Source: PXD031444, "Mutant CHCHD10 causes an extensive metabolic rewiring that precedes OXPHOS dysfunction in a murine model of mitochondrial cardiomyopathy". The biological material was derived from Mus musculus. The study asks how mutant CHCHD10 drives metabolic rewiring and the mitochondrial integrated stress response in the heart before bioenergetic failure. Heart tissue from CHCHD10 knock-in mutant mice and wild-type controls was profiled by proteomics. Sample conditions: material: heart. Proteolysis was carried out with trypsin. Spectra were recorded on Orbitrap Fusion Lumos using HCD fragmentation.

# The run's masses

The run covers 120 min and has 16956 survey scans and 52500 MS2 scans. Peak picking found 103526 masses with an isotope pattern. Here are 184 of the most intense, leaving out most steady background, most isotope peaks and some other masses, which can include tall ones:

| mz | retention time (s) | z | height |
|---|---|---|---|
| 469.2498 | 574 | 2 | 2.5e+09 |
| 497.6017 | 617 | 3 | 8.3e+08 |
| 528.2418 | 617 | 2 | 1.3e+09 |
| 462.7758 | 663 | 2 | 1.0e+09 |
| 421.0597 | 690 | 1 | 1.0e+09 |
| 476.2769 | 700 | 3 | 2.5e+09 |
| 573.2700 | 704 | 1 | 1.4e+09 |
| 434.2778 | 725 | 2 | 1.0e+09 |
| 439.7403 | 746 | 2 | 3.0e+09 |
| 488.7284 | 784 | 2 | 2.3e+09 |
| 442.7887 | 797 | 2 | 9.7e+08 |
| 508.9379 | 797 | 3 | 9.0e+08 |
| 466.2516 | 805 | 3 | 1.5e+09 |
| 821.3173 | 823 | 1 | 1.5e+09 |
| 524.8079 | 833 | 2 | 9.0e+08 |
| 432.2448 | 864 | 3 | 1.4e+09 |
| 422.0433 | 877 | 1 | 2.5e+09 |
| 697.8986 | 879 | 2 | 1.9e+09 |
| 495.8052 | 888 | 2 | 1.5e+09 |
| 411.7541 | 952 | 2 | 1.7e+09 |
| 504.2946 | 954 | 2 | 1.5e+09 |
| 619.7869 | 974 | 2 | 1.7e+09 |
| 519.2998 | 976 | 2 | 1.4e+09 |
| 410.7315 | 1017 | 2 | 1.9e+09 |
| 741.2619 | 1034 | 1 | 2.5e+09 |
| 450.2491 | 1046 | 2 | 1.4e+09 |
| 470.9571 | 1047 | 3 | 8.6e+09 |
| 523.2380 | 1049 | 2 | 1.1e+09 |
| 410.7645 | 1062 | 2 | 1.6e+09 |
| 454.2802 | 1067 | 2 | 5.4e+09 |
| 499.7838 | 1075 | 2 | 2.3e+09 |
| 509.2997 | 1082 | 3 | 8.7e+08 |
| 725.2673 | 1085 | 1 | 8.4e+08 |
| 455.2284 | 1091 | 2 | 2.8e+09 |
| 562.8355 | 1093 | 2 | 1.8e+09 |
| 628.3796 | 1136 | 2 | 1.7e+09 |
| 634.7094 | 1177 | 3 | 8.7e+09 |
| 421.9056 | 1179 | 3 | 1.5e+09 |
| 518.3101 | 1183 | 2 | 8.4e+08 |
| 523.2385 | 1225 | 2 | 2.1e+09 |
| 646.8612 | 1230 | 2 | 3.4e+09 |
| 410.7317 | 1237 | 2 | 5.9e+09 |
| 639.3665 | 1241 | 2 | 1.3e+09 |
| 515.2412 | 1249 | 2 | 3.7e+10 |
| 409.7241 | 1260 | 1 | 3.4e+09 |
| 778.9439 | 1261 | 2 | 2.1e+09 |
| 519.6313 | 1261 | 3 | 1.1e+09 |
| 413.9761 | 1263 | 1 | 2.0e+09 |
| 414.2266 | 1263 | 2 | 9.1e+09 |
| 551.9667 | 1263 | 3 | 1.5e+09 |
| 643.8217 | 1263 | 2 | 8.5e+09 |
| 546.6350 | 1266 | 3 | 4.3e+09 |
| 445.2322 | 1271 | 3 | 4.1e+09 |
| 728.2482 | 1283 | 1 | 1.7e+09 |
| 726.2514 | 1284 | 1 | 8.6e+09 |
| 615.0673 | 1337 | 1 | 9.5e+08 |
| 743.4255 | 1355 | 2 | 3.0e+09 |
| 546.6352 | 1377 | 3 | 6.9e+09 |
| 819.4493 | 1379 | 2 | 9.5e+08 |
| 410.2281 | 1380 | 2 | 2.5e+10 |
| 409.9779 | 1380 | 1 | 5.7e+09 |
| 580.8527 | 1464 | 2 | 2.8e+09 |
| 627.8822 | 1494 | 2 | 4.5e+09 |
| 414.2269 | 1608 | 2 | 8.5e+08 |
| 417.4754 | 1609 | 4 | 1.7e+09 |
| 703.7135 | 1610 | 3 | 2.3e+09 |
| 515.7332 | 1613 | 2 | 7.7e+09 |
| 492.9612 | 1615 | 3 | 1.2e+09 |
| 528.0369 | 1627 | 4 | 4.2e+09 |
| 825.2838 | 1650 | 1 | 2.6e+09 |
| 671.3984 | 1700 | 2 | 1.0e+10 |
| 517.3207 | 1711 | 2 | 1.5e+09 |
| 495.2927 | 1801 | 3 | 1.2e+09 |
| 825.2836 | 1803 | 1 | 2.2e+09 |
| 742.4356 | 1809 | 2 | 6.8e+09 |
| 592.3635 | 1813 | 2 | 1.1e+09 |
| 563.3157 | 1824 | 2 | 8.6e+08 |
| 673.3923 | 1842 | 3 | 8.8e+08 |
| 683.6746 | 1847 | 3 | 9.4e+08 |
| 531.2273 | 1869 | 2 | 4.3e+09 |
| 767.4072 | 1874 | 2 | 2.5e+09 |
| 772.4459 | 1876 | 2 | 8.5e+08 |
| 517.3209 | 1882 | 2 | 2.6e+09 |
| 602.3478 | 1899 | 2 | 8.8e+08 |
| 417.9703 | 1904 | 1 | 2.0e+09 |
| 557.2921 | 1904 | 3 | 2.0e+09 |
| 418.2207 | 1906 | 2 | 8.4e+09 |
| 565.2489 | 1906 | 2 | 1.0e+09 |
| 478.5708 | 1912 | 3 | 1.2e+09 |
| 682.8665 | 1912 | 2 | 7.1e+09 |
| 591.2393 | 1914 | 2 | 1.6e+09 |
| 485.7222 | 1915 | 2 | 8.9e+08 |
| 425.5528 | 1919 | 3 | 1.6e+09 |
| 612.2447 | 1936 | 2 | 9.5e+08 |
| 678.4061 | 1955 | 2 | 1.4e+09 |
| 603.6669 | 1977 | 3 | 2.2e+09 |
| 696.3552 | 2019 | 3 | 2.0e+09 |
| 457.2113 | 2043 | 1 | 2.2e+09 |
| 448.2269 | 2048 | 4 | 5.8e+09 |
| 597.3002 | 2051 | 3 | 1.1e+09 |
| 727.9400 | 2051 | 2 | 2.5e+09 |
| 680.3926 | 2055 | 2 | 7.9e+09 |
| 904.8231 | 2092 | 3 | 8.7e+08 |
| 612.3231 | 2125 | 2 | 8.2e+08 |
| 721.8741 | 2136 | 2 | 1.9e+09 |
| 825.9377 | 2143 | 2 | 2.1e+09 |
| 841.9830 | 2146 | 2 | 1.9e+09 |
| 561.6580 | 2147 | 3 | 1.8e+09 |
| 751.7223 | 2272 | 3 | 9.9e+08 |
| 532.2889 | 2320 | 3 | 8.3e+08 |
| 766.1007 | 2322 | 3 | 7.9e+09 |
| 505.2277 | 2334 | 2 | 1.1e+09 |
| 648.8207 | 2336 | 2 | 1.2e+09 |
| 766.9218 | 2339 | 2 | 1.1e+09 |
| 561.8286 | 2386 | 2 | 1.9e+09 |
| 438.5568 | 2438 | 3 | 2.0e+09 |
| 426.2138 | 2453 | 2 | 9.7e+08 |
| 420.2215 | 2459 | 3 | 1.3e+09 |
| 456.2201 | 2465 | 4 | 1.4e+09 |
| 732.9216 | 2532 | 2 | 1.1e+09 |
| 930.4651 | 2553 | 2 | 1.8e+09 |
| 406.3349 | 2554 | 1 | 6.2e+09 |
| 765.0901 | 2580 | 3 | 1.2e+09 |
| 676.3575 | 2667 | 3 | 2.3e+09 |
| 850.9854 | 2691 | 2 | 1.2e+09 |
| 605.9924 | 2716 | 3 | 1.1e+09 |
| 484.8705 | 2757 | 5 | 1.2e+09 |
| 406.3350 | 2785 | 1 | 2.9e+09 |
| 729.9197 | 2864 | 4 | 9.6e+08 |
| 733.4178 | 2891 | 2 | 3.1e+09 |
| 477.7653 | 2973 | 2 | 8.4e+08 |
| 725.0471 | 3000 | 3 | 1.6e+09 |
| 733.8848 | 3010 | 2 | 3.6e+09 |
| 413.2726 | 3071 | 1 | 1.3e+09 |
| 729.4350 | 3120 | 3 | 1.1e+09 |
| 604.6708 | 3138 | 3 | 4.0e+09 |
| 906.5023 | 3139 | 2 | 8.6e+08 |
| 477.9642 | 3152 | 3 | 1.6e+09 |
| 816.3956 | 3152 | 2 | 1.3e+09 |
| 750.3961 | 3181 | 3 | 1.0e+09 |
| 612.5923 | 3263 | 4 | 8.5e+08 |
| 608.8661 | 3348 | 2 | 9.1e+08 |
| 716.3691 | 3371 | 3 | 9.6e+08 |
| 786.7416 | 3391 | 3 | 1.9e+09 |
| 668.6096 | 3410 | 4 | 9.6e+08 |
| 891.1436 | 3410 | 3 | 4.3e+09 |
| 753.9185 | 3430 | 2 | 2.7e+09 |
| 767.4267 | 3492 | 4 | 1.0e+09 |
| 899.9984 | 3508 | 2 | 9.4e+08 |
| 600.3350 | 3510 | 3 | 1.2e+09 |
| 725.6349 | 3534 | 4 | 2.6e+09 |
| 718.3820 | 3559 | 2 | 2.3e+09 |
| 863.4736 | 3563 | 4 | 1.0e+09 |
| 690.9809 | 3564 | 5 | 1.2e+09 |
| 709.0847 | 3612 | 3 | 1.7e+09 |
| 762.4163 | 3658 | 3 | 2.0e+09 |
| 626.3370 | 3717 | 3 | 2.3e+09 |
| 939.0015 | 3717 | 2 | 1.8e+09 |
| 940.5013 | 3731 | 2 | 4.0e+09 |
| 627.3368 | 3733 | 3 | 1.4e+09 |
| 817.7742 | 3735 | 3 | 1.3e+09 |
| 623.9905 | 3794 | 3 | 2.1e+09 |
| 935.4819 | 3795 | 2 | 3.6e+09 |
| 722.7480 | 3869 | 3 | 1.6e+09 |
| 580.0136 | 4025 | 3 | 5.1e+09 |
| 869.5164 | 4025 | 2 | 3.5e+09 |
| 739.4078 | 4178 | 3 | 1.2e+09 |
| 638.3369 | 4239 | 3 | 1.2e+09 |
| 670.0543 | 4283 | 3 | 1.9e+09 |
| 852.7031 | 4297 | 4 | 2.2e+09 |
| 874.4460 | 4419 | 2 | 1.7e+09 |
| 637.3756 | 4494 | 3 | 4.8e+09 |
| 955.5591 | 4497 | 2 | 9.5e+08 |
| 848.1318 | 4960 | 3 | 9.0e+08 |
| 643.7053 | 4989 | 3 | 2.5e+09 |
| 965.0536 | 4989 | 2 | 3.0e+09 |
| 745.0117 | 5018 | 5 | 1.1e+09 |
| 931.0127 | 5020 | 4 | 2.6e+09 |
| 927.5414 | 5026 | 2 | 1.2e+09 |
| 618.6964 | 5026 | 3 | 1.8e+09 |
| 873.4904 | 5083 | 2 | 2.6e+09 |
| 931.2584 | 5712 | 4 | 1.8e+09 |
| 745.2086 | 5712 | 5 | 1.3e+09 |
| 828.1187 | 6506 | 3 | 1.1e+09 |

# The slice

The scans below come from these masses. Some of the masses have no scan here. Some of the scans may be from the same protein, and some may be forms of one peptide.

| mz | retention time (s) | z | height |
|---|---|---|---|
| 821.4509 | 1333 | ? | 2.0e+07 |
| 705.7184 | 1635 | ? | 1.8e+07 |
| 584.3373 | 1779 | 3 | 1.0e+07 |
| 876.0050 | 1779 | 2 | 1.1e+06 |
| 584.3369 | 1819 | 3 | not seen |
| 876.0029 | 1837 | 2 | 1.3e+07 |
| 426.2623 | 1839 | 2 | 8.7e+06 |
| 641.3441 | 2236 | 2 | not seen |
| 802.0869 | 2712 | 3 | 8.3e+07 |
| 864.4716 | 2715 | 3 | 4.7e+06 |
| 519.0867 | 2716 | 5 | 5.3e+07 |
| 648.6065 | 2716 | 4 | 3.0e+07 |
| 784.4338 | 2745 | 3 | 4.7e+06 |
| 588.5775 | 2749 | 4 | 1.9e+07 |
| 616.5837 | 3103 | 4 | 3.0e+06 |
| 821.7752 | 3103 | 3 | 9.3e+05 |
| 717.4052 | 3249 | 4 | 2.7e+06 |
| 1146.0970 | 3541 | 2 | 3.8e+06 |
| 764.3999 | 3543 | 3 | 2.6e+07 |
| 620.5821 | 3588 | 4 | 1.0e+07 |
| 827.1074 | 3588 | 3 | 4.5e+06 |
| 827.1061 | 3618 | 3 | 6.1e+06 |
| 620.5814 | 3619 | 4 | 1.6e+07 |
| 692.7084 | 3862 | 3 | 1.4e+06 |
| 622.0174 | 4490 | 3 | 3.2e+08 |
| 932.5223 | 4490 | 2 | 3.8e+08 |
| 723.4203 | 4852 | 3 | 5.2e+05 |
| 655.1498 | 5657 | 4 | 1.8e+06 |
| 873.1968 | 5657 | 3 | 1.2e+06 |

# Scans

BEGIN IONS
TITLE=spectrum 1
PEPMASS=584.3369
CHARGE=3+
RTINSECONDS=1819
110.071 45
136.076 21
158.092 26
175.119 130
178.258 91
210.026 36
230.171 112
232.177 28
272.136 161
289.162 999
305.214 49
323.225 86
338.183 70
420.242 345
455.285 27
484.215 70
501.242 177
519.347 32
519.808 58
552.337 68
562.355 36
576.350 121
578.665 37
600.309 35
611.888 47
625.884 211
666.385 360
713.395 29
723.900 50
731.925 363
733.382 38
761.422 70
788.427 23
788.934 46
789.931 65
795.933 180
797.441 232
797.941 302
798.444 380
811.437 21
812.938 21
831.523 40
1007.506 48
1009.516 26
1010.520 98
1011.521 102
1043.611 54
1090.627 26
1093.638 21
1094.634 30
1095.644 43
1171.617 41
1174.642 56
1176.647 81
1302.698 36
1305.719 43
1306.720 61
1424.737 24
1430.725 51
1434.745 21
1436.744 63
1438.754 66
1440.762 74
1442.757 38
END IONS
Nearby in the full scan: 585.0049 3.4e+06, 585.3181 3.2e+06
First choice: [+304.2071]-N[+0.9840]GK[+304.2071]ELVPDNR
ID confidence: 99%
From: Myosin-binding protein C, cardiac-type (Mybpc3, O70468)
Peaks accounted for: 158.092 y1-17, 175.119 y1, 272.136 y2-17, 289.162 y2, 305.214 whole tag, 420.242 b1, 455.285 b3(2+), 484.215 y4-17, 501.242 y4, 519.808 b4(2+), 562.355 internal K[+304.2071]E, 576.350 b5(2+), 578.665 prec-17(3+), 600.309 y5, 625.884 b6(2+), 666.385 y9(2+), 713.395 y6, 731.925 b8(2+)

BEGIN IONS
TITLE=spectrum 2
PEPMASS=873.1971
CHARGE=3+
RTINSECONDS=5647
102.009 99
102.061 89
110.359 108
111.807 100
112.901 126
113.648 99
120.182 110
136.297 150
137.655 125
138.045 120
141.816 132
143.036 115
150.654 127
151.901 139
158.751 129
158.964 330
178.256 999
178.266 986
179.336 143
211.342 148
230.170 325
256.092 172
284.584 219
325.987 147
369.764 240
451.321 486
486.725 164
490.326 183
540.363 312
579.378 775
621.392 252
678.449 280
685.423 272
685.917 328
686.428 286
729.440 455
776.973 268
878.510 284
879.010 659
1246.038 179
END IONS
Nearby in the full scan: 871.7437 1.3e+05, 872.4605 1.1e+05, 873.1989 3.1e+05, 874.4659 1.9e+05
First choice: [+304.2071]-K[+304.2071]LEVYQSIADLAVGAK[+304.2071]
ID confidence: 90%
From: Myosin-binding protein C, cardiac-type (Mybpc3, O70468)
Peaks accounted for: 451.321 y1, 490.326 b3(2+), 579.378 y3, 621.392 b5(2+), 678.449 y4, 685.423 b6(2+), 776.973 b8-17(2+), 878.510 b10(2+)

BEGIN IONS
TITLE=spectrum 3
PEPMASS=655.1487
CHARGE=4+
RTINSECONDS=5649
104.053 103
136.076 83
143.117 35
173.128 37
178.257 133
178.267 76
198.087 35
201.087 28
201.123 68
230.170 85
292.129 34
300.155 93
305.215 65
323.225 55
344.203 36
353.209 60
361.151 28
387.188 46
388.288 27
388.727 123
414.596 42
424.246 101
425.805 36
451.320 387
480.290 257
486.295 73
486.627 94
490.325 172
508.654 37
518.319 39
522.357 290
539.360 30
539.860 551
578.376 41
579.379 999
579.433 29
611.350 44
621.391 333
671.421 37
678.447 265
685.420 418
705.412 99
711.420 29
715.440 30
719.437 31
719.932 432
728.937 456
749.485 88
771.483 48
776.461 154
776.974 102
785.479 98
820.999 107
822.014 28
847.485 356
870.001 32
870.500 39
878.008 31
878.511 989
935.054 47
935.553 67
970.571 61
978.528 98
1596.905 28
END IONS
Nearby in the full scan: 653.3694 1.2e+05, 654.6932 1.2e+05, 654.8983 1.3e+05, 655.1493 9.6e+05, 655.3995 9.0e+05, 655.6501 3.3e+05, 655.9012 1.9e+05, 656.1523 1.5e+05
The same neutral mass as scan 2, in a different charge state and at about the same time. Recurring here: that scan's b3(2+), b5(2+), b6(2+), b10(2+), y1, y3 and y4.
First choice: [+304.2071]-K[+304.2071]LEVYQSIADLAVGAK[+304.2071]
ID confidence: 99%
From: Myosin-binding protein C, cardiac-type (Mybpc3, O70468)
Peaks accounted for: 136.076 immonium Y, 173.128 internal SI-28, 201.123 internal SI, 292.129 internal YQ, 300.155 internal IAD, 305.215 whole tag, 387.188 internal SIAD, 425.805 b2(2+), 451.320 y1, 490.325 b3(2+), 522.357 y2, 539.860 b4(2+), 579.379 y3, 621.391 b5(2+), 678.447 y4, 685.420 b6(2+), 719.932 b7-18(2+), 728.937 b7(2+), 749.485 y5, 785.479 b8(2+), 820.999 b9(2+), 870.001 b10-17(2+), 870.500 b10-17(2+)+i, 878.511 b10(2+), 935.054 b11(2+), 935.553 b11(2+)+i, 970.571 b12(2+)

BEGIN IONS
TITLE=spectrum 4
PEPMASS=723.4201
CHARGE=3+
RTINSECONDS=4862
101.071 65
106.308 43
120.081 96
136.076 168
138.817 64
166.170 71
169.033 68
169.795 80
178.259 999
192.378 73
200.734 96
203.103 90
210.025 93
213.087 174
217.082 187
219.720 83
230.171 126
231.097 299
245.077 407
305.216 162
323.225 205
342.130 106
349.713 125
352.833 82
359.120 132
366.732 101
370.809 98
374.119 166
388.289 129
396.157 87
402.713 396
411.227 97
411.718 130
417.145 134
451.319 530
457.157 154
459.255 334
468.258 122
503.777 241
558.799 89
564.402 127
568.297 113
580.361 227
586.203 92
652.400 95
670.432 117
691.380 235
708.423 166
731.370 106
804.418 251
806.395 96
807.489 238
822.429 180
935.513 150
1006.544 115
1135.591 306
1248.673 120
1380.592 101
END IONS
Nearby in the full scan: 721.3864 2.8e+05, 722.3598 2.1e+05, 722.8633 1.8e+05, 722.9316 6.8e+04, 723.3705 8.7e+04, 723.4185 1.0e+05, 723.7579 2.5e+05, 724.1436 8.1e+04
First choice: [+304.2071]-TSGGQSLAELIVQEK[+304.2071]
ID confidence: 99%
From: Myosin-binding protein C, cardiac-type (Mybpc3, O70468)
Peaks accounted for: 101.071 immonium Q, 305.216 whole tag, 451.319 y1, 580.361 y2, 708.423 y3, 804.418 b6-18, 807.489 y4, 822.429 b6, 935.513 b7, 1006.544 b8, 1135.591 b9, 1248.673 b10

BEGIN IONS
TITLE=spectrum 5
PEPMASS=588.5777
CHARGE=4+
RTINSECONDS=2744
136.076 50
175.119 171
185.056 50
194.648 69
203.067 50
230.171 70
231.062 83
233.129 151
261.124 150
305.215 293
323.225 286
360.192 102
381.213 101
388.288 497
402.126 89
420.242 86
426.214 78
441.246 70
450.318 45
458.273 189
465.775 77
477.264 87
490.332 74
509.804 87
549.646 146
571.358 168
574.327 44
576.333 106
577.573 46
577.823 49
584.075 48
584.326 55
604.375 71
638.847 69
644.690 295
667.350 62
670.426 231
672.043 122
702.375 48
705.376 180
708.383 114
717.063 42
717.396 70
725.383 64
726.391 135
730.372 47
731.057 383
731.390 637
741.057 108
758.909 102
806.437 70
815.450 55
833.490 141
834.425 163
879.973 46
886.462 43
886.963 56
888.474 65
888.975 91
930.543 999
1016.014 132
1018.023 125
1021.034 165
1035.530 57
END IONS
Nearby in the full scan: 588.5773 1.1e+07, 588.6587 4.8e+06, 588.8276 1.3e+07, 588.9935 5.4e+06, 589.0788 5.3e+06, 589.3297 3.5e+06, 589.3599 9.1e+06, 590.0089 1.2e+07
First choice: [+304.2071]-DGVELTREETFK[+304.2071]YR
ID confidence: 99%
From: Myosin-binding protein C, cardiac-type (Mybpc3, O70468)
Peaks accounted for: 136.076 immonium Y, 175.119 y1, 305.215 whole tag, 420.242 b1, 477.264 b2, 509.804 y5(2+), 549.646 y10(3+), 574.327 y6(2+), 576.333 b3, 584.075 prec-18(4+), 584.326 prec-17(4+), 638.847 y7(2+), 644.690 y13(3+), 667.350 b9(2+), 672.043 b12(3+), 705.376 b4, 708.383 y8-17(2+), 726.391 b13(3+), 758.909 y9-17(2+), 815.450 y10-17(2+), 879.973 y11-17(2+)

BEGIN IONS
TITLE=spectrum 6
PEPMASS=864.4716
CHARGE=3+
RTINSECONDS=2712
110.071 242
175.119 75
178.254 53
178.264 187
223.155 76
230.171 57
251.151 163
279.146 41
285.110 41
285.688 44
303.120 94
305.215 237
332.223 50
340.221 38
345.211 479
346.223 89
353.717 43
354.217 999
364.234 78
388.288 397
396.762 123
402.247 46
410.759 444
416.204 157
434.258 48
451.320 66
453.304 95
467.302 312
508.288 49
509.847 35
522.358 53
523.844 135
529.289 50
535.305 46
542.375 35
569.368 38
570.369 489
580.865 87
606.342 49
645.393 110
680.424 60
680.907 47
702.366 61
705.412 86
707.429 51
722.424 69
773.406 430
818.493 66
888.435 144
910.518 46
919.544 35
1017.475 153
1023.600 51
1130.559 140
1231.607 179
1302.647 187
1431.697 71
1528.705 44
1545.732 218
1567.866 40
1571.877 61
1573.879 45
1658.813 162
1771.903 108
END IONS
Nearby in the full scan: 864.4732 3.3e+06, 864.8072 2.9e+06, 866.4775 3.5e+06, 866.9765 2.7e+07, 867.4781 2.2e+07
First choice: [+304.2071]-KHHLIINEATLEDAGHYAVR
ID confidence: 90%
Also possible: K[+304.2071]HHLIINEATLEDAGHYAVR (5%)
From: Myosin-binding protein C, cardiac-type (Mybpc3, O70468)
Peaks accounted for (first sequence): 110.071 immonium H, 175.119 y1, 223.155 internal HL-28, 251.151 internal HL, 285.688 b2(2+), 305.215 whole tag, 345.211 b3-18(2+), 354.217 b3(2+), 364.234 internal HLI, 402.247 b4-17(2+), 410.759 b4(2+), 467.302 b5(2+), 508.288 y4, 523.844 b6(2+), 542.375 a2, 570.369 b2, 580.865 b7(2+), 645.393 b8(2+), 680.907 b9(2+), 702.366 y6, 707.429 b3, 722.424 b10-18(2+), 773.406 y7, 888.435 y8, 1017.475 y9, 1130.559 y10, 1231.607 y11, 1302.647 y12, 1431.697 y13, 1528.705 y14-17, 1545.732 y14, 1658.813 y15, 1771.903 y16

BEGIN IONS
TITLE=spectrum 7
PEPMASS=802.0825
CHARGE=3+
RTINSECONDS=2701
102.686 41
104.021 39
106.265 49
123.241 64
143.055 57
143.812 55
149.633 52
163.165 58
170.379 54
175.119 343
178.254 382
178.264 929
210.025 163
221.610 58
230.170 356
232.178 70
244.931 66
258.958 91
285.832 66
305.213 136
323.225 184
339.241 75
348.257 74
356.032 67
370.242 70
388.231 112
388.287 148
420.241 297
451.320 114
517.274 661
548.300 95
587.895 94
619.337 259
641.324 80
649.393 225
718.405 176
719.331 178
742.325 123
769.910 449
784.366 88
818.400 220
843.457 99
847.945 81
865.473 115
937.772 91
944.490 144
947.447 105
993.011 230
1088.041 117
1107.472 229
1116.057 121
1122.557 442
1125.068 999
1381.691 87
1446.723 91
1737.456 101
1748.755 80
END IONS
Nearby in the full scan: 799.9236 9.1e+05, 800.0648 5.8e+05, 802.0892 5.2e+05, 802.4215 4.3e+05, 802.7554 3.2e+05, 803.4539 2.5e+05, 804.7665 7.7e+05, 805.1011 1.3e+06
First choice: [+304.2071]-DQAVFK[+304.2071]C[+57.0215]EVSDENVR
ID confidence: 90%
From: Myosin-binding protein C, cardiac-type (Mybpc3, O70468)
Peaks accounted for: 175.119 y1, 305.213 whole tag, 388.231 y3, 420.241 b1, 517.274 y4, 548.300 b2, 619.337 b3, 649.393 b6(2+), 718.405 b4, 719.331 y6, 818.400 y7, 843.457 b9(2+), 865.473 b5, 944.490 b11(2+), 947.447 y8, 993.011 y14(2+), 1107.472 y9

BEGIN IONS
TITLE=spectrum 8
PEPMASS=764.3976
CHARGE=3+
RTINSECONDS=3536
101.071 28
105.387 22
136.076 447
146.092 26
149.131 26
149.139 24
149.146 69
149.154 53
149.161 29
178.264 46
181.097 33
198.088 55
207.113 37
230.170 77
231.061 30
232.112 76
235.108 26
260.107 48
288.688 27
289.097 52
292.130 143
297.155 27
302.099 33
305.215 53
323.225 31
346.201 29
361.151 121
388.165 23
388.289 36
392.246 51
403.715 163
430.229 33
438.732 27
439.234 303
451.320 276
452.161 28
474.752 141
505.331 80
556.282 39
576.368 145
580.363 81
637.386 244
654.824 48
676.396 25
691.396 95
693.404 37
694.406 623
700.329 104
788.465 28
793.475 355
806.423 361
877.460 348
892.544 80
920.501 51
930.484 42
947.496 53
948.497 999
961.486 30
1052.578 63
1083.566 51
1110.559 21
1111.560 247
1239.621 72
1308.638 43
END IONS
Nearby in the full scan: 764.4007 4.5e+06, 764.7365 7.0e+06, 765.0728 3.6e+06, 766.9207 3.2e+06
First choice: [+304.2071]-SLADDAAYQC[+57.0215]VVGGEK[+304.2071]
ID confidence: 99%
From: Myosin-binding protein C, cardiac-type (Mybpc3, O70468)
Peaks accounted for: 101.071 immonium Q, 136.076 immonium Y, 207.113 internal AY-28, 231.061 internal DD, 232.112 internal C[+57.0215]V-28, 235.108 internal AY, 260.107 internal C[+57.0215]V, 289.097 internal QC[+57.0215], 292.130 internal YQ, 302.099 internal ADD, 305.215 whole tag, 388.165 internal QC[+57.0215]V, 392.246 b1, 451.320 y1, 452.161 internal YQC[+57.0215], 505.331 b2, 576.368 b3, 580.363 y2, 637.386 y3, 676.396 y4-18, 691.396 b4, 694.406 y4, 793.475 y5, 806.423 b5, 877.460 b6, 892.544 y6, 920.501 a7, 930.484 b7-18, 948.497 b7, 1052.578 y7, 1083.566 a8, 1111.560 b8, 1239.621 b9

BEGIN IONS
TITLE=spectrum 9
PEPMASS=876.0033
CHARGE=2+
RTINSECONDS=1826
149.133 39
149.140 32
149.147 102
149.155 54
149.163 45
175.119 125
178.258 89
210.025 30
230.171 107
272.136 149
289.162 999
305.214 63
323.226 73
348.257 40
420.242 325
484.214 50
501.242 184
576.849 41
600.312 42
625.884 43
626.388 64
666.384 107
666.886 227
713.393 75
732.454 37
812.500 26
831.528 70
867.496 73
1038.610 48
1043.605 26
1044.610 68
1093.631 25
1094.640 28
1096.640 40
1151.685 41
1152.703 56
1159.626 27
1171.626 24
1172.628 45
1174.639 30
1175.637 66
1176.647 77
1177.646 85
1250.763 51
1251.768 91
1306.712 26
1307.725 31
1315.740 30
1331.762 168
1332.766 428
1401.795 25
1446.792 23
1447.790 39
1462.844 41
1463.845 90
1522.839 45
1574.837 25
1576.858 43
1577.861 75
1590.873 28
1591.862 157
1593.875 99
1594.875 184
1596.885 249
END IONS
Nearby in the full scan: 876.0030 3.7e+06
Same neutral mass as scan 1, in a different charge state and at about the same time. Recurring here: that scan's b1, b6(2+), y1, y2, y4, y5, y6 and y9(2+).
First choice: [+304.2071]-N[+0.9840]GK[+304.2071]ELVPDNR
ID confidence: 99%
From: Myosin-binding protein C, cardiac-type (Mybpc3, O70468)
Peaks accounted for: 175.119 y1, 272.136 y2-17, 289.162 y2, 305.214 whole tag, 420.242 b1, 484.214 y4-17, 501.242 y4, 600.312 y5, 625.884 b6(2+), 626.388 b6(2+)+i, 666.384 y9(2+), 713.393 y6, 732.454 internal GK[+304.2071]EL, 867.496 prec-17(2+), 1038.610 b4, 1151.685 b5, 1250.763 b6, 1331.762 y9, 1462.844 b8

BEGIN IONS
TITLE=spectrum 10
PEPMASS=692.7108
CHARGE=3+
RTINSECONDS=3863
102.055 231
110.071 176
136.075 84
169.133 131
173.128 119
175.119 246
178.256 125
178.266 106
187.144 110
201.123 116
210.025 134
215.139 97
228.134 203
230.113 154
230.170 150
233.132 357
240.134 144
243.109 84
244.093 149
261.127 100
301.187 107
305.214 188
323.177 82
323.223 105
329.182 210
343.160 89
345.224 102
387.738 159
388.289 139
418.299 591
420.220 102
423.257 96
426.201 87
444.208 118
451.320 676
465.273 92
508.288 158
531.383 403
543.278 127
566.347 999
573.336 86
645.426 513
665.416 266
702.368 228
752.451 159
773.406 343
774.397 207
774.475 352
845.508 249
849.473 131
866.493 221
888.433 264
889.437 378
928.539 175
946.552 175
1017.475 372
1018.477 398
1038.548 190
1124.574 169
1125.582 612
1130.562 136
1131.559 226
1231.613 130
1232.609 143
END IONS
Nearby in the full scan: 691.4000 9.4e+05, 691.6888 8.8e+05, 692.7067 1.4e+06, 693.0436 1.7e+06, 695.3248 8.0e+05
Relative to scan 6, the neutral mass is about 515.28 Da lighter. Shared peaks include that scan's y1, y4, y6, y7, y8, y9, y10 and y11.
First choice: [+304.2071]-IINEATLEDAGHYAVR
ID confidence: 99%
From: Myosin-binding protein C, cardiac-type (Mybpc3, O70468)
Peaks accounted for: 102.055 immonium E, 110.071 immonium H, 136.075 immonium Y, 175.119 y1, 244.093 internal DAG, 305.214 whole tag, 323.177 y5(2+), 345.224 y3, 418.299 b1, 508.288 y4, 531.383 b2, 645.426 b3, 702.368 y6, 773.406 y7, 774.475 b4, 845.508 b5, 888.433 y8, 928.539 b6-18, 946.552 b6, 1017.475 y9, 1018.477 y9+i, 1130.562 y10, 1231.613 y11, 1232.609 y11+i

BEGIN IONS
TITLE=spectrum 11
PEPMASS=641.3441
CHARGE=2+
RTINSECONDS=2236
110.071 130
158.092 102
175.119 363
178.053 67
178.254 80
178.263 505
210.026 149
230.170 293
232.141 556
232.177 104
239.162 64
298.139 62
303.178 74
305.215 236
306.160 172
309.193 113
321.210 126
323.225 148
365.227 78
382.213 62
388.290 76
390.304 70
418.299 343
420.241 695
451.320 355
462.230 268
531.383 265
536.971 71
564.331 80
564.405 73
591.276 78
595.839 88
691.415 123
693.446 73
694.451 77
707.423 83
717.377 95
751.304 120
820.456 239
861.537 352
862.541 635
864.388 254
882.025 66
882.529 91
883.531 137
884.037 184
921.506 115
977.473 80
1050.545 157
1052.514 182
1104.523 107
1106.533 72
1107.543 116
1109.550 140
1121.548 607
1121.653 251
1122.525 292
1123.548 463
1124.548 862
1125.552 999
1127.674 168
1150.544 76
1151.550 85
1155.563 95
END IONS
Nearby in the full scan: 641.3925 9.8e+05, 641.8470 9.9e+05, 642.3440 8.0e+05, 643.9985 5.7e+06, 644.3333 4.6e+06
First choice: [+304.2071]-LLC[+57.0215]ETEGR
ID confidence: 99%
From: Myosin-binding protein C, cardiac-type (Mybpc3, O70468)
Peaks accounted for: 158.092 y1-17, 175.119 y1, 232.141 y2, 305.215 whole tag, 390.304 a1, 418.299 b1, 462.230 y4, 531.383 b2, 591.276 y5, 691.415 b3, 751.304 y6, 820.456 b4, 864.388 y7, 921.506 b5, 1050.545 b6

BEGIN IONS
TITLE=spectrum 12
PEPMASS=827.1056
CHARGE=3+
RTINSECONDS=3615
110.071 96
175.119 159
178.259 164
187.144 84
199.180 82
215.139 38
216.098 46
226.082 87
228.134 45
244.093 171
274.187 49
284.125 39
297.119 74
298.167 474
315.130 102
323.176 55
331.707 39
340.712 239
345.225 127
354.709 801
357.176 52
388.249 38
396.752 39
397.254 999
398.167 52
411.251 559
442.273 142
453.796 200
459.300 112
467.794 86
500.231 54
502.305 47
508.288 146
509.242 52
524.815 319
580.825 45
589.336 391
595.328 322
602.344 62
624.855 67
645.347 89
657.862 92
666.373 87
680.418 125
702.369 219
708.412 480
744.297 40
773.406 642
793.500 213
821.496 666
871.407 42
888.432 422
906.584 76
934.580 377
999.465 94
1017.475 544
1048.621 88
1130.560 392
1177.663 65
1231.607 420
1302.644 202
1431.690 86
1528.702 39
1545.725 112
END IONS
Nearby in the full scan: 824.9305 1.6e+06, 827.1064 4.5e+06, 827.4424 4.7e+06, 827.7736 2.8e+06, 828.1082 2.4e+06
Against scan 6, the neutral mass is about 112.10 Da lighter. The peaks in common include that scan's y7, y8, y9, y10, y11, y12, y13 and y14. Moved by the same mass, divided by the ion's charge: that scan's b3 to 595.328 (b2 here), b3(2+) to 298.167 (b2(2+) here), b4(2+) to 354.709 (b3(2+) here), b5(2+) to 411.251 (b4(2+) here), b6(2+) to 467.794 (b5(2+) here).
First choice: [+304.2071]-HH[+15.9949]LIINEATLEDAGHYAVR
ID confidence: 90%
From: Myosin-binding protein C, cardiac-type (Mybpc3, O70468)
Peaks accounted for: 110.071 immonium H, 175.119 y1, 187.144 internal TL-28, 215.139 internal TL, 216.098 internal NE-28, 226.082 internal NE-18, 228.134 internal IN, 244.093 internal NE, 274.187 y2, 297.119 internal NEA-18, 298.167 b2(2+), 315.130 internal NEA, 323.176 y5(2+), 345.225 y3, 354.709 b3(2+), 357.176 internal INE, 411.251 b4(2+), 442.273 b1, 467.794 b5(2+), 500.231 y9-18(2+), 508.288 y4, 509.242 y9(2+), 524.815 b6(2+), 580.825 b7-17(2+), 589.336 b7(2+), 595.328 b2, 624.855 b8(2+), 645.347 y5, 666.373 b9-18(2+), 680.418 a3, 702.369 y6, 708.412 b3, 773.406 y7, 793.500 a4, 821.496 b4, 871.407 y8-17, 888.432 y8, 906.584 a5, 934.580 b5, 999.465 y9-18, 1017.475 y9, 1048.621 b6, 1130.560 y10, 1177.663 b7, 1231.607 y11, 1302.644 y12, 1431.690 y13, 1528.702 y14-17, 1545.725 y14

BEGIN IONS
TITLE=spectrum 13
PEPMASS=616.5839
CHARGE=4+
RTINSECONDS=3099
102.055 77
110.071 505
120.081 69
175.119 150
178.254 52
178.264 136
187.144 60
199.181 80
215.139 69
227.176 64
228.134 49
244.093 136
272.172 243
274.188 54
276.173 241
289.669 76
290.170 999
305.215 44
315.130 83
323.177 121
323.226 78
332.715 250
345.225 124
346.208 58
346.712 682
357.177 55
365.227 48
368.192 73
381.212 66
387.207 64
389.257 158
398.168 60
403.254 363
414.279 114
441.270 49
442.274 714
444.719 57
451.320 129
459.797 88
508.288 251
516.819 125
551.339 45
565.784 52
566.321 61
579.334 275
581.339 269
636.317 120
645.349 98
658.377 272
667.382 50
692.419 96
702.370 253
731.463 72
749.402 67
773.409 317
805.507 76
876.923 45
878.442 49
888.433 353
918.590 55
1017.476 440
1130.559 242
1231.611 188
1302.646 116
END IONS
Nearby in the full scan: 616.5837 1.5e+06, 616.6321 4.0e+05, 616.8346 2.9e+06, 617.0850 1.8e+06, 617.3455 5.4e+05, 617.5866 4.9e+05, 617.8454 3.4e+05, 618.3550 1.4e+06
Against scan 12, the neutral mass is about 15.99 Da lighter. Recurring here: scan 12's y5(2+), y6, y7, y8, y9, y10, y11 and y12. Shifted by that mass, divided by the ion's charge: that scan's b2 to 579.334, b2(2+) to 290.170, b3 to 692.419, b3(2+) to 346.712, b4 to 805.507.
First choice: [+304.2071]-HHLIINEATLEDAGHYAVR
ID confidence: 99%
From: Myosin-binding protein C, cardiac-type (Mybpc3, O70468)
Peaks accounted for: 102.055 immonium E, 110.071 immonium H, 175.119 y1, 187.144 internal TL-28, 199.181 internal LI-28, 215.139 internal TL, 227.176 internal LI, 228.134 internal IN, 244.093 internal NE, 274.188 y2, 290.170 b2(2+), 305.215 whole tag, 315.130 internal NEA, 323.177 y5(2+), 345.225 y3, 346.712 b3(2+), 357.177 internal INE, 387.207 y7(2+), 403.254 b4(2+), 414.279 a1, 442.274 b1, 444.719 y8(2+), 459.797 b5(2+), 508.288 y4, 516.819 b6(2+), 551.339 a2, 565.784 y10(2+), 579.334 b2, 581.339 b7(2+), 645.349 y5, 658.377 b9-18(2+), 667.382 b9(2+), 692.419 b3, 702.370 y6, 773.409 y7, 805.507 b4, 888.433 y8, 918.590 b5, 1017.476 y9, 1130.559 y10, 1231.611 y11, 1302.646 y12

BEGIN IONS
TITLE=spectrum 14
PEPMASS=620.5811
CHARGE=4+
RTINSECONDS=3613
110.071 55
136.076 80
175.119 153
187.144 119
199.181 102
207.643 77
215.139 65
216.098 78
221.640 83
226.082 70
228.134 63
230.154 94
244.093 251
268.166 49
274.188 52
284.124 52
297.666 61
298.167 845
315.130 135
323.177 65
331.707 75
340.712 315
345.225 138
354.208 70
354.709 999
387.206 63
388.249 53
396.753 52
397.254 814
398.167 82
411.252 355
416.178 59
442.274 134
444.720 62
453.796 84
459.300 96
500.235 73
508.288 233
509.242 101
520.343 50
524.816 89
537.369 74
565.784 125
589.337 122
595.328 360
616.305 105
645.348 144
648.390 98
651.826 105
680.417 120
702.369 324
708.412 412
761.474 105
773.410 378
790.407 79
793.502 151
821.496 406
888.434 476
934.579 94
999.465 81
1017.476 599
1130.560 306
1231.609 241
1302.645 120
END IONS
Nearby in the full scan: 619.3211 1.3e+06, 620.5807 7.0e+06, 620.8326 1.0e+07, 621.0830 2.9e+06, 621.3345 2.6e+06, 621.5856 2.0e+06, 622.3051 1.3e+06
Same neutral mass as scan 12, at another charge and at about the same time. Shared peaks include scan 12's y6, y7, y8, y9, y9(2+), y10, y11 and y12.
First choice: [+304.2071]-HH[+15.9949]LIINEATLEDAGHYAVR
ID confidence: 90%
From: Myosin-binding protein C, cardiac-type (Mybpc3, O70468)
Peaks accounted for: 110.071 immonium H, 136.076 immonium Y, 175.119 y1, 187.144 internal TL-28, 215.139 internal TL, 216.098 internal NE-28, 221.640 b1(2+), 226.082 internal NE-18, 228.134 internal IN, 244.093 internal NE, 274.188 y2, 298.167 b2(2+), 315.130 internal NEA, 323.177 y5(2+), 345.225 y3, 354.709 b3(2+), 387.206 y7(2+), 411.252 b4(2+), 416.178 internal NEAT, 442.274 b1, 444.720 y8(2+), 500.235 y9-18(2+), 508.288 y4, 509.242 y9(2+), 524.816 b6(2+), 565.784 y10(2+), 589.337 b7(2+), 595.328 b2, 616.305 y11(2+), 645.348 y5, 651.826 y12(2+), 680.417 a3, 702.369 y6, 708.412 b3, 773.410 y7, 793.502 a4, 821.496 b4, 888.434 y8, 934.579 b5, 999.465 y9-18, 1017.476 y9, 1130.560 y10, 1231.609 y11, 1302.645 y12

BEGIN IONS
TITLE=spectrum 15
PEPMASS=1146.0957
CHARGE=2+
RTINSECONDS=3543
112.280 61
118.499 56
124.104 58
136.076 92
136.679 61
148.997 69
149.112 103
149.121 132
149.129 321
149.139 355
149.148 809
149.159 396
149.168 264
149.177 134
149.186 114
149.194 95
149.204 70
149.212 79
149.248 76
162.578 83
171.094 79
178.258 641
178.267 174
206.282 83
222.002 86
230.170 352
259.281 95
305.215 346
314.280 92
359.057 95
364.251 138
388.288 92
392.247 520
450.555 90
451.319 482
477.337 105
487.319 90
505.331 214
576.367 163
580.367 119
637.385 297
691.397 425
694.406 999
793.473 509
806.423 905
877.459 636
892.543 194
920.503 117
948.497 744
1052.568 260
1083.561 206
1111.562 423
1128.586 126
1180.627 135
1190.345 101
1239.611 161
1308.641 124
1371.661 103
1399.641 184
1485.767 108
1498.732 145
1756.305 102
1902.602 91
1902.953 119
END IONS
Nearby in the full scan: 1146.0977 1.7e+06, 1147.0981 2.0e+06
The same neutral mass as scan 8, at another charge and at about the same time. The peaks in common include scan 8's b9, y1, y2, y3, y4, y5, y6 and y7.
First choice: [+304.2071]-SLADDAAYQC[+57.0215]VVGGEK[+304.2071]
ID confidence: 99%
From: Myosin-binding protein C, cardiac-type (Mybpc3, O70468)
Peaks accounted for: 136.076 immonium Y, 305.215 whole tag, 364.251 a1, 392.247 b1, 451.319 y1, 477.337 a2, 487.319 b2-18, 505.331 b2, 576.367 b3, 580.367 y2, 637.385 y3, 691.397 b4, 694.406 y4, 793.473 y5, 806.423 b5, 877.459 b6, 892.543 y6, 920.503 a7, 948.497 b7, 1052.568 y7, 1083.561 a8, 1111.562 b8, 1180.627 y8, 1239.611 b9, 1371.661 a10, 1399.641 b10, 1485.767 y11, 1498.732 b11

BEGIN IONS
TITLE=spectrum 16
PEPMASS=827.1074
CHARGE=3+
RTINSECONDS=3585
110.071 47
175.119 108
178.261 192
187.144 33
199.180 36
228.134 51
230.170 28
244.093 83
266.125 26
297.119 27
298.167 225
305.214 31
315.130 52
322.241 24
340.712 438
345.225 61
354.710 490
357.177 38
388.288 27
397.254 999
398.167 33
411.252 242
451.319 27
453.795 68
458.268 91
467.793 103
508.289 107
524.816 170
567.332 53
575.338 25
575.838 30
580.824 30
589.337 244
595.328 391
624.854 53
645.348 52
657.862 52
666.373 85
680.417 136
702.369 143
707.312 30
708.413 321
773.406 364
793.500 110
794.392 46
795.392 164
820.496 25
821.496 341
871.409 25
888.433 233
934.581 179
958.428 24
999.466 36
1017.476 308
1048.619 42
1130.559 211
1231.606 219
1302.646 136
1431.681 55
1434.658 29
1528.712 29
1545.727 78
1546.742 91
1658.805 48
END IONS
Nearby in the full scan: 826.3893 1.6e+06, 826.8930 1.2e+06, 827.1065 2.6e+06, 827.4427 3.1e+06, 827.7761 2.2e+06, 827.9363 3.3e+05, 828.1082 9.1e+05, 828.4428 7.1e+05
The same neutral mass as scan 14, in a different charge state and at about the same time. A modification may sit on another residue here, which would move the fragments between the two sites. The peaks in common include scan 14's y5, y6, y7, y8, y9, y10, y11 and y12.
First choice: [+304.2071]-H[+15.9949]HLIINEATLEDAGHYAVR
ID confidence: 90%
From: Myosin-binding protein C, cardiac-type (Mybpc3, O70468)
Peaks accounted for: 110.071 immonium H, 175.119 y1, 228.134 internal IN, 244.093 internal NE, 266.125 internal AGH, 297.119 internal NEA-18, 298.167 b2(2+), 305.214 whole tag, 315.130 internal NEA, 345.225 y3, 354.710 b3(2+), 357.177 internal INE, 411.252 b4(2+), 458.268 b1, 467.793 b5(2+), 508.289 y4, 524.816 b6(2+), 567.332 a2, 580.824 b7-17(2+), 589.337 b7(2+), 595.328 b2, 624.854 b8(2+), 645.348 y5, 666.373 b9-18(2+), 680.417 a3, 702.369 y6, 708.413 b3, 773.406 y7, 793.500 a4, 821.496 b4, 871.409 y8-17, 888.433 y8, 934.581 b5, 999.466 y9-18, 1017.476 y9, 1048.619 b6, 1130.559 y10, 1231.606 y11, 1302.646 y12, 1431.681 y13, 1528.712 y14-17, 1545.727 y14, 1546.742 y14+i, 1658.805 y15

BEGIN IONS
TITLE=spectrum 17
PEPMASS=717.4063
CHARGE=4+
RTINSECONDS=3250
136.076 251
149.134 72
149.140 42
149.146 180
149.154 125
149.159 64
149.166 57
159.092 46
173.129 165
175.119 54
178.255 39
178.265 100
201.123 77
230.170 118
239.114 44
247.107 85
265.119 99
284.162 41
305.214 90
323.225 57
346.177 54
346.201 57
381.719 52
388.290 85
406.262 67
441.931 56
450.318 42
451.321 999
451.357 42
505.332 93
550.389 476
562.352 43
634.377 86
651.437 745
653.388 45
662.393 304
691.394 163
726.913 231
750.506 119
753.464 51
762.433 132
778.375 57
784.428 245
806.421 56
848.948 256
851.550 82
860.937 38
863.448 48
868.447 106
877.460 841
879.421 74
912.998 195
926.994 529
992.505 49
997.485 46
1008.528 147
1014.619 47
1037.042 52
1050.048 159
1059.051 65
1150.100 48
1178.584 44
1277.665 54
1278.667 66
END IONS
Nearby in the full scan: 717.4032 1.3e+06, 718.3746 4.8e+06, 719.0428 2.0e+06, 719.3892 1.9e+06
First choice: [+304.2071]-TVEGAEK[+304.2071]EDEGVYTVTVK[+304.2071]
ID confidence: 99%
From: Myosin-binding protein C, cardiac-type (Mybpc3, O70468)
Peaks accounted for: 136.076 immonium Y, 173.129 internal TV-28, 201.123 internal TV, 247.107 internal YT-18, 265.119 internal YT, 305.214 whole tag, 406.262 b1, 451.321 y1, 505.332 b2, 550.389 y2, 562.352 internal EK[+304.2071], 634.377 b3, 651.437 y3, 653.388 b7-18(2+), 662.393 b7(2+), 691.394 b4, 726.913 b8(2+), 750.506 y4, 762.433 b5, 784.428 b9(2+), 806.421 internal EK[+304.2071]ED, 848.948 b10(2+), 851.550 y5, 868.447 b11-18(2+), 877.460 b11(2+), 926.994 b12(2+), 1008.528 b13(2+), 1014.619 y6, 1050.048 b14-18(2+), 1059.051 b14(2+), 1150.100 b16-18(2+)

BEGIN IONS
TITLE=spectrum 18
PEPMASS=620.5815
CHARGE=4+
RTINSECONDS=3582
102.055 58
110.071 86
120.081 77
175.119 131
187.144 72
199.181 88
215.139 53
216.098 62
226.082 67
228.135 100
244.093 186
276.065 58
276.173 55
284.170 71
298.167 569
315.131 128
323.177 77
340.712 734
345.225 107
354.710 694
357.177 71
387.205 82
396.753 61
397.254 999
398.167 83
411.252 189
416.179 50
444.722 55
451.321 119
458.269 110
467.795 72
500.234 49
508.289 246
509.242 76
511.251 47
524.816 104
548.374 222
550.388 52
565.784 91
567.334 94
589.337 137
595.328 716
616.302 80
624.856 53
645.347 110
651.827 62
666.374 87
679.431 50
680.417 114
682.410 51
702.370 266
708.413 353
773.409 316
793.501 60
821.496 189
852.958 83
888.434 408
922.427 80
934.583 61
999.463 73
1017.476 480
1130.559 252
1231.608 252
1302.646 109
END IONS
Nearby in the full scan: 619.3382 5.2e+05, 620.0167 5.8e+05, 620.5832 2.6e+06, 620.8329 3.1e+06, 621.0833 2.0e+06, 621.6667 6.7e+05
Same precursor as scan 14. A modification may sit on another residue here, which would move the fragments between the two sites. Recurring here: that scan's y9, y9(2+), y10, y10(2+), y11, y11(2+), y12 and y12(2+).
First choice: [+304.2071]-H[+15.9949]HLIINEATLEDAGHYAVR
ID confidence: 85%
From: Myosin-binding protein C, cardiac-type (Mybpc3, O70468)
Peaks accounted for: 102.055 immonium E, 110.071 immonium H, 175.119 y1, 187.144 internal TL-28, 215.139 internal TL, 216.098 internal NE-28, 226.082 internal NE-18, 228.135 internal IN, 244.093 internal NE, 298.167 b2(2+), 315.131 internal NEA, 323.177 y5(2+), 345.225 y3, 354.710 b3(2+), 357.177 internal INE, 387.205 y7(2+), 411.252 b4(2+), 416.179 internal NEAT, 444.722 y8(2+), 458.269 b1, 467.795 b5(2+), 500.234 y9-18(2+), 508.289 y4, 509.242 y9(2+), 524.816 b6(2+), 565.784 y10(2+), 567.334 a2, 589.337 b7(2+), 595.328 b2, 616.302 y11(2+), 624.856 b8(2+), 645.347 y5, 651.827 y12(2+), 666.374 b9-18(2+), 680.417 a3, 702.370 y6, 708.413 b3, 773.409 y7, 793.501 a4, 821.496 b4, 888.434 y8, 934.583 b5, 999.463 y9-18, 1017.476 y9, 1130.559 y10, 1231.608 y11, 1302.646 y12

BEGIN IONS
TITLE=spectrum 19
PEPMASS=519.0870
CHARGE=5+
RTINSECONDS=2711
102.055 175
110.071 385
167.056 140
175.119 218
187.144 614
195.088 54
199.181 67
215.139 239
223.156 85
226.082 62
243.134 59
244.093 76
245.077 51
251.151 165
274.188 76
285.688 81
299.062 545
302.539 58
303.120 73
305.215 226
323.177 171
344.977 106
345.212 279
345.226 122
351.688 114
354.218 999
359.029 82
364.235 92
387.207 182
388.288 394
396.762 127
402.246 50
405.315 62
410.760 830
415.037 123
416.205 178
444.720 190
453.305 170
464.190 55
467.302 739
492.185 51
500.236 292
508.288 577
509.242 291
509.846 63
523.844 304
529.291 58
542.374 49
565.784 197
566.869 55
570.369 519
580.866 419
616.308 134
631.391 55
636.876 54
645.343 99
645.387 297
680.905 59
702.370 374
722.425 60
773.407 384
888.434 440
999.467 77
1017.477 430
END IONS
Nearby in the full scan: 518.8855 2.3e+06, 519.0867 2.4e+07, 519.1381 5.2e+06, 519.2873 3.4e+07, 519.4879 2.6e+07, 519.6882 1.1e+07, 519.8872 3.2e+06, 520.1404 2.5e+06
The same neutral mass as scan 6, at another charge and at about the same time. A modification may sit on another residue here, which would move the fragments between the two sites. Recurring here: scan 6's b8(2+), b9(2+), y1, y4, y6, y7, y8 and y9.
First choice: K[+304.2071]HHLIINEATLEDAGHYAVR
ID confidence: 90%
Also possible: [+304.2071]-KHHLIINEATLEDAGHYAVR (5%)
From: Myosin-binding protein C, cardiac-type (Mybpc3, O70468)
Peaks accounted for (first sequence): 102.055 immonium E, 110.071 immonium H, 175.119 y1, 187.144 internal TL-28, 195.088 internal GH, 215.139 internal TL, 223.156 internal HL-28, 226.082 internal NE-18, 243.134 internal LE, 244.093 internal NE, 245.077 internal ED, 251.151 internal HL, 274.188 y2, 285.688 b2(2+), 305.215 whole tag, 323.177 y5(2+), 345.212 b3-18(2+), 345.226 y3, 351.688 y6(2+), 354.218 b3(2+), 364.235 internal HLI, 387.207 y7(2+), 402.246 b4-17(2+), 405.315 a1, 410.760 b4(2+), 444.720 y8(2+), 467.302 b5(2+), 500.236 y9-18(2+), 508.288 y4, 509.242 y9(2+), 523.844 b6(2+), 542.374 a2, 565.784 y10(2+), 570.369 b2, 580.866 b7(2+), 616.308 y11(2+), 636.876 b8-17(2+), 645.343 y5, 645.387 b8(2+), 680.905 b9(2+), 702.370 y6, 722.425 b10-18(2+), 773.407 y7, 888.434 y8, 999.467 y9-18, 1017.477 y9

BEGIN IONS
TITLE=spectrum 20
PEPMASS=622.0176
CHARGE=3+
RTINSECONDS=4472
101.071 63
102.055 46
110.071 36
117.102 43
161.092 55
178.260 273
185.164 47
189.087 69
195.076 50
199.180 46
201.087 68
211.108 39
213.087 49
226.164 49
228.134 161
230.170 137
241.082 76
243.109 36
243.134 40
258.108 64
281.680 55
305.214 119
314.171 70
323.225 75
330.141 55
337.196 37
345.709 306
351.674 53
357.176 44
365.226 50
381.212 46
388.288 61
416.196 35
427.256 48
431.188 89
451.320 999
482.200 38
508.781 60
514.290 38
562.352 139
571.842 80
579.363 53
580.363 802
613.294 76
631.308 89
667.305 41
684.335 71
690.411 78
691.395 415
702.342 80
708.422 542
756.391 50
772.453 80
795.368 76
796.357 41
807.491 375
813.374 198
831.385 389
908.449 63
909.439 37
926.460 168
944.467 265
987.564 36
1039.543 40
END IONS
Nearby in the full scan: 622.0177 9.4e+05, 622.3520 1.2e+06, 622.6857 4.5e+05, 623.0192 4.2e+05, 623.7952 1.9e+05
Compared with scan 4, this peptide measures about 304.21 Da lighter. Shared peaks include scan 4's y1, y2, y3 and y4. Shifted by that mass: scan 4's b7 to 631.308, b8 to 702.342, b9 to 831.385, b10 to 944.467.
First choice: TSGGQSLAELIVQEK[+304.2071]
ID confidence: 99%
From: Myosin-binding protein C, cardiac-type (Mybpc3, O70468)
Peaks accounted for: 101.071 immonium Q, 102.055 immonium E, 161.092 a2, 189.087 b2, 201.087 internal AE, 226.164 y1(2+), 228.134 internal VQ, 243.109 internal GGQ, 243.134 internal EL, 258.108 internal QE, 281.680 y2-18(2+), 305.214 whole tag, 314.171 internal LAE, 330.141 internal SGGQ, 345.709 y3-18(2+), 357.176 internal VQE, 427.256 internal LAEL, 431.188 b5, 451.320 y1, 562.352 y2-18, 580.363 y2, 613.294 b7-18, 631.308 b7, 684.335 b8-18, 690.411 y3-18, 691.395 y3-17, 702.342 b8, 708.422 y3, 772.453 y11-18(2+), 807.491 y4, 813.374 b9-18, 831.385 b9, 926.460 b10-18, 944.467 b10, 1039.543 b11-18

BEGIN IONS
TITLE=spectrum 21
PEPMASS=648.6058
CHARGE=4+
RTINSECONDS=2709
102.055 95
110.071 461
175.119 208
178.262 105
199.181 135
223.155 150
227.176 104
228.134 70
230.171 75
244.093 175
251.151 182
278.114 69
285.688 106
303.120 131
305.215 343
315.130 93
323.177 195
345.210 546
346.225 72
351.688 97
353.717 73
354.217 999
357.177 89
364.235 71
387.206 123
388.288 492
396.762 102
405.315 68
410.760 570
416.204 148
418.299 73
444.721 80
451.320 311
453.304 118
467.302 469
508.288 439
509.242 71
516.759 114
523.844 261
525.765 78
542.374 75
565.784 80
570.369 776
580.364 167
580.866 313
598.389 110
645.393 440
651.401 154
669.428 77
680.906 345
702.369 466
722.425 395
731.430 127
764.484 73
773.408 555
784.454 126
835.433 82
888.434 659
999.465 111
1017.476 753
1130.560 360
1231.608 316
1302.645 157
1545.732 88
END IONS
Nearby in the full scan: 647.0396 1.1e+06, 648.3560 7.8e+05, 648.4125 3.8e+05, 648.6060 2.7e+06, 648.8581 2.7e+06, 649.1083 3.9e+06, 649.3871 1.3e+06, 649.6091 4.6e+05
Same neutral mass as scan 6, in a different charge state and at about the same time. Shared peaks include that scan's y6, y7, y8, y9, y10, y11, y12 and y14.
First choice: [+304.2071]-KHHLIINEATLEDAGHYAVR
ID confidence: 60%
Also possible: K[+304.2071]HHLIINEATLEDAGHYAVR (35%)
From: Myosin-binding protein C, cardiac-type (Mybpc3, O70468)
Peaks accounted for (first sequence): 102.055 immonium E, 110.071 immonium H, 175.119 y1, 199.181 internal LI-28, 223.155 internal HL-28, 227.176 internal LI, 228.134 internal IN, 244.093 internal NE, 251.151 internal HL, 285.688 b2(2+), 305.215 whole tag, 315.130 internal NEA, 323.177 y5(2+), 345.210 b3-18(2+), 351.688 y6(2+), 354.217 b3(2+), 357.177 internal INE, 364.235 internal HLI, 387.206 y7(2+), 405.315 a1, 410.760 b4(2+), 444.721 y8(2+), 467.302 b5(2+), 508.288 y4, 509.242 y9(2+), 523.844 b6(2+), 542.374 a2, 565.784 y10(2+), 570.369 b2, 580.866 b7(2+), 645.393 b8(2+), 680.906 b9(2+), 702.369 y6, 722.425 b10-18(2+), 731.430 b10(2+), 773.408 y7, 888.434 y8, 999.465 y9-18, 1017.476 y9, 1130.560 y10, 1231.608 y11, 1302.645 y12, 1545.732 y14

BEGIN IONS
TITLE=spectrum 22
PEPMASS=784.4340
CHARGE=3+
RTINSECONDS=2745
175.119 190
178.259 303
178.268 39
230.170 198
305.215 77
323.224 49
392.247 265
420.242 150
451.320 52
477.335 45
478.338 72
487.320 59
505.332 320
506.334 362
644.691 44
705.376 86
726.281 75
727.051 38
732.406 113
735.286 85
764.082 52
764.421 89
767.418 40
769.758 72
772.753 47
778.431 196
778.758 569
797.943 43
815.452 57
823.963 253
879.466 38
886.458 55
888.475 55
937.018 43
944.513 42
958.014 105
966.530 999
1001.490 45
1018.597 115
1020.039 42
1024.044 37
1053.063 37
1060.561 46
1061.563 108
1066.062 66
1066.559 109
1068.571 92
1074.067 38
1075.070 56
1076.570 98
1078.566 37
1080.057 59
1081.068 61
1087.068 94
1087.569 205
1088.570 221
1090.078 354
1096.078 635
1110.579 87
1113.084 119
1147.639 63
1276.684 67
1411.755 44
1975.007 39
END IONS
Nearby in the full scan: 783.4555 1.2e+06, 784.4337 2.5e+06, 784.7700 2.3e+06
The same neutral mass as scan 5, at another charge and at about the same time. The peaks in common include scan 5's b1, b4, y1 and y13(3+).
First choice: [+304.2071]-DGVELTREETFK[+304.2071]YR
ID confidence: 99%
From: Myosin-binding protein C, cardiac-type (Mybpc3, O70468)
Peaks accounted for: 175.119 y1, 305.215 whole tag, 392.247 a1, 420.242 b1, 644.691 y13(3+), 705.376 b4, 767.418 y9(2+), 778.431 prec-18(3+), 778.758 prec-17(3+), 815.452 y10-17(2+), 823.963 y10(2+), 879.466 y11-18(2+), 888.475 y11(2+), 958.014 y13-17(2+), 966.530 y13(2+), 1018.597 y5, 1147.639 y6, 1276.684 y7

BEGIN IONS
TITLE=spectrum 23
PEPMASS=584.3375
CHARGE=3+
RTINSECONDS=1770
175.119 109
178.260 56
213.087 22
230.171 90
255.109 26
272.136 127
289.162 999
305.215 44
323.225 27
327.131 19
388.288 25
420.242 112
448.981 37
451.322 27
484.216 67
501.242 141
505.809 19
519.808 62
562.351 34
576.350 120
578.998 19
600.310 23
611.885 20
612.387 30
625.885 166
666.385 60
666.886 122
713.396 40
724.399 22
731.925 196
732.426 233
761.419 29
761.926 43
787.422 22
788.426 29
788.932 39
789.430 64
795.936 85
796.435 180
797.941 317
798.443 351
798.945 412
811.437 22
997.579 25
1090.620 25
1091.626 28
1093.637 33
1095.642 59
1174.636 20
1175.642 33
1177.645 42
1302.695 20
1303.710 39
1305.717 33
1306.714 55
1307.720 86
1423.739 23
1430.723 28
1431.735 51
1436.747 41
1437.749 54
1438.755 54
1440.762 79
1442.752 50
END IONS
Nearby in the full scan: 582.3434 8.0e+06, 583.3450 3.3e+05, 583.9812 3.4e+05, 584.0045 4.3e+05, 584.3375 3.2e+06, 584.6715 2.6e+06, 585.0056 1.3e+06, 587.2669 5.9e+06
The same neutral mass as scan 9, at another charge. Recurring here: scan 9's b1, b6(2+), y1, y2, y4, y5, y6 and y9(2+).
First choice: [+304.2071]-N[+0.9840]GK[+304.2071]ELVPDNR
ID confidence: 99%
From: Myosin-binding protein C, cardiac-type (Mybpc3, O70468)
Peaks accounted for: 175.119 y1, 213.087 internal PD, 272.136 y2-17, 289.162 y2, 305.215 whole tag, 327.131 internal PDN, 420.242 b1, 484.216 y4-17, 501.242 y4, 519.808 b4(2+), 562.351 internal K[+304.2071]E, 576.350 b5(2+), 600.310 y5, 625.885 b6(2+), 666.385 y9(2+), 713.396 y6, 731.925 b8(2+), 732.426 b8(2+)+i

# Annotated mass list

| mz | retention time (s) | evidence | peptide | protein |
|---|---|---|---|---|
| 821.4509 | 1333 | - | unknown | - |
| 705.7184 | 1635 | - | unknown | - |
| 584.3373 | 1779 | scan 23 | [+304.2071]-N[+0.9840]GK[+304.2071]ELVPDNR | Mybpc3 |
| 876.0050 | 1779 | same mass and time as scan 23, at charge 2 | [+304.2071]-N[+0.9840]GK[+304.2071]ELVPDNR | Mybpc3 |
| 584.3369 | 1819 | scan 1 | [+304.2071]-N[+0.9840]GK[+304.2071]ELVPDNR | Mybpc3 |
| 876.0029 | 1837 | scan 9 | [+304.2071]-N[+0.9840]GK[+304.2071]ELVPDNR | Mybpc3 |
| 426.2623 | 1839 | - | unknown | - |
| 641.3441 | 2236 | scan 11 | [+304.2071]-LLC[+57.0215]ETEGR | Mybpc3 |
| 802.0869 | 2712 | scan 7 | [+304.2071]-DQAVFK[+304.2071]C[+57.0215]EVSDENVR | Mybpc3 |
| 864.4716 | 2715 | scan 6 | [+304.2071]-KHHLIINEATLEDAGHYAVR (site uncertain) | Mybpc3 |
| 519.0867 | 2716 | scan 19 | K[+304.2071]HHLIINEATLEDAGHYAVR (site uncertain) | Mybpc3 |
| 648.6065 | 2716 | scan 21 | [+304.2071]-KHHLIINEATLEDAGHYAVR (site uncertain) | Mybpc3 |
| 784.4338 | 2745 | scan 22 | [+304.2071]-DGVELTREETFK[+304.2071]YR | Mybpc3 |
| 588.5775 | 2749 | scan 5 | [+304.2071]-DGVELTREETFK[+304.2071]YR | Mybpc3 |
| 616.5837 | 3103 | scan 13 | [+304.2071]-HHLIINEATLEDAGHYAVR | Mybpc3 |
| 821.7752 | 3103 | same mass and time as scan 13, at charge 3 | [+304.2071]-HHLIINEATLEDAGHYAVR | Mybpc3 |
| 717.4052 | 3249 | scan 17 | [+304.2071]-TVEGAEK[+304.2071]EDEGVYTVTVK[+304.2071] | Mybpc3 |
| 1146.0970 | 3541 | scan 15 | [+304.2071]-SLADDAAYQC[+57.0215]VVGGEK[+304.2071] | Mybpc3 |
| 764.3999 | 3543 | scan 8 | [+304.2071]-SLADDAAYQC[+57.0215]VVGGEK[+304.2071] | Mybpc3 |
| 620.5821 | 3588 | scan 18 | [+304.2071]-H[+15.9949]HLIINEATLEDAGHYAVR | Mybpc3 |
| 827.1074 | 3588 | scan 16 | [+304.2071]-H[+15.9949]HLIINEATLEDAGHYAVR | Mybpc3 |
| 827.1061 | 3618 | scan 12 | [+304.2071]-HH[+15.9949]LIINEATLEDAGHYAVR | Mybpc3 |
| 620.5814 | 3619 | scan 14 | [+304.2071]-HH[+15.9949]LIINEATLEDAGHYAVR | Mybpc3 |
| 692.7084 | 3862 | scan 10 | [+304.2071]-IINEATLEDAGHYAVR | Mybpc3 |
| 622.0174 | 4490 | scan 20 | TSGGQSLAELIVQEK[+304.2071] | Mybpc3 |
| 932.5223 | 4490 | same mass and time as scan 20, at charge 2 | TSGGQSLAELIVQEK[+304.2071] | Mybpc3 |
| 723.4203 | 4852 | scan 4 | [+304.2071]-TSGGQSLAELIVQEK[+304.2071] | Mybpc3 |
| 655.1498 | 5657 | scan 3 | [+304.2071]-K[+304.2071]LEVYQSIADLAVGAK[+304.2071] | Mybpc3 |
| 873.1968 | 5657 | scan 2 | [+304.2071]-K[+304.2071]LEVYQSIADLAVGAK[+304.2071] | Mybpc3 |

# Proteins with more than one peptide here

- Scans 1, 2, 3, 4, 5, 6, 7, 8, 9, 10, 11, 12, 13, 14, 15, 16, 17, 18, 19, 20, 21, 22 and 23: 11 peptides of Myosin-binding protein C, cardiac-type (Mybpc3, O70468). These scans cover residues 423-438, 485-498, 505-570, 576-585, 713-720 and 733-750 of its 1270 residues.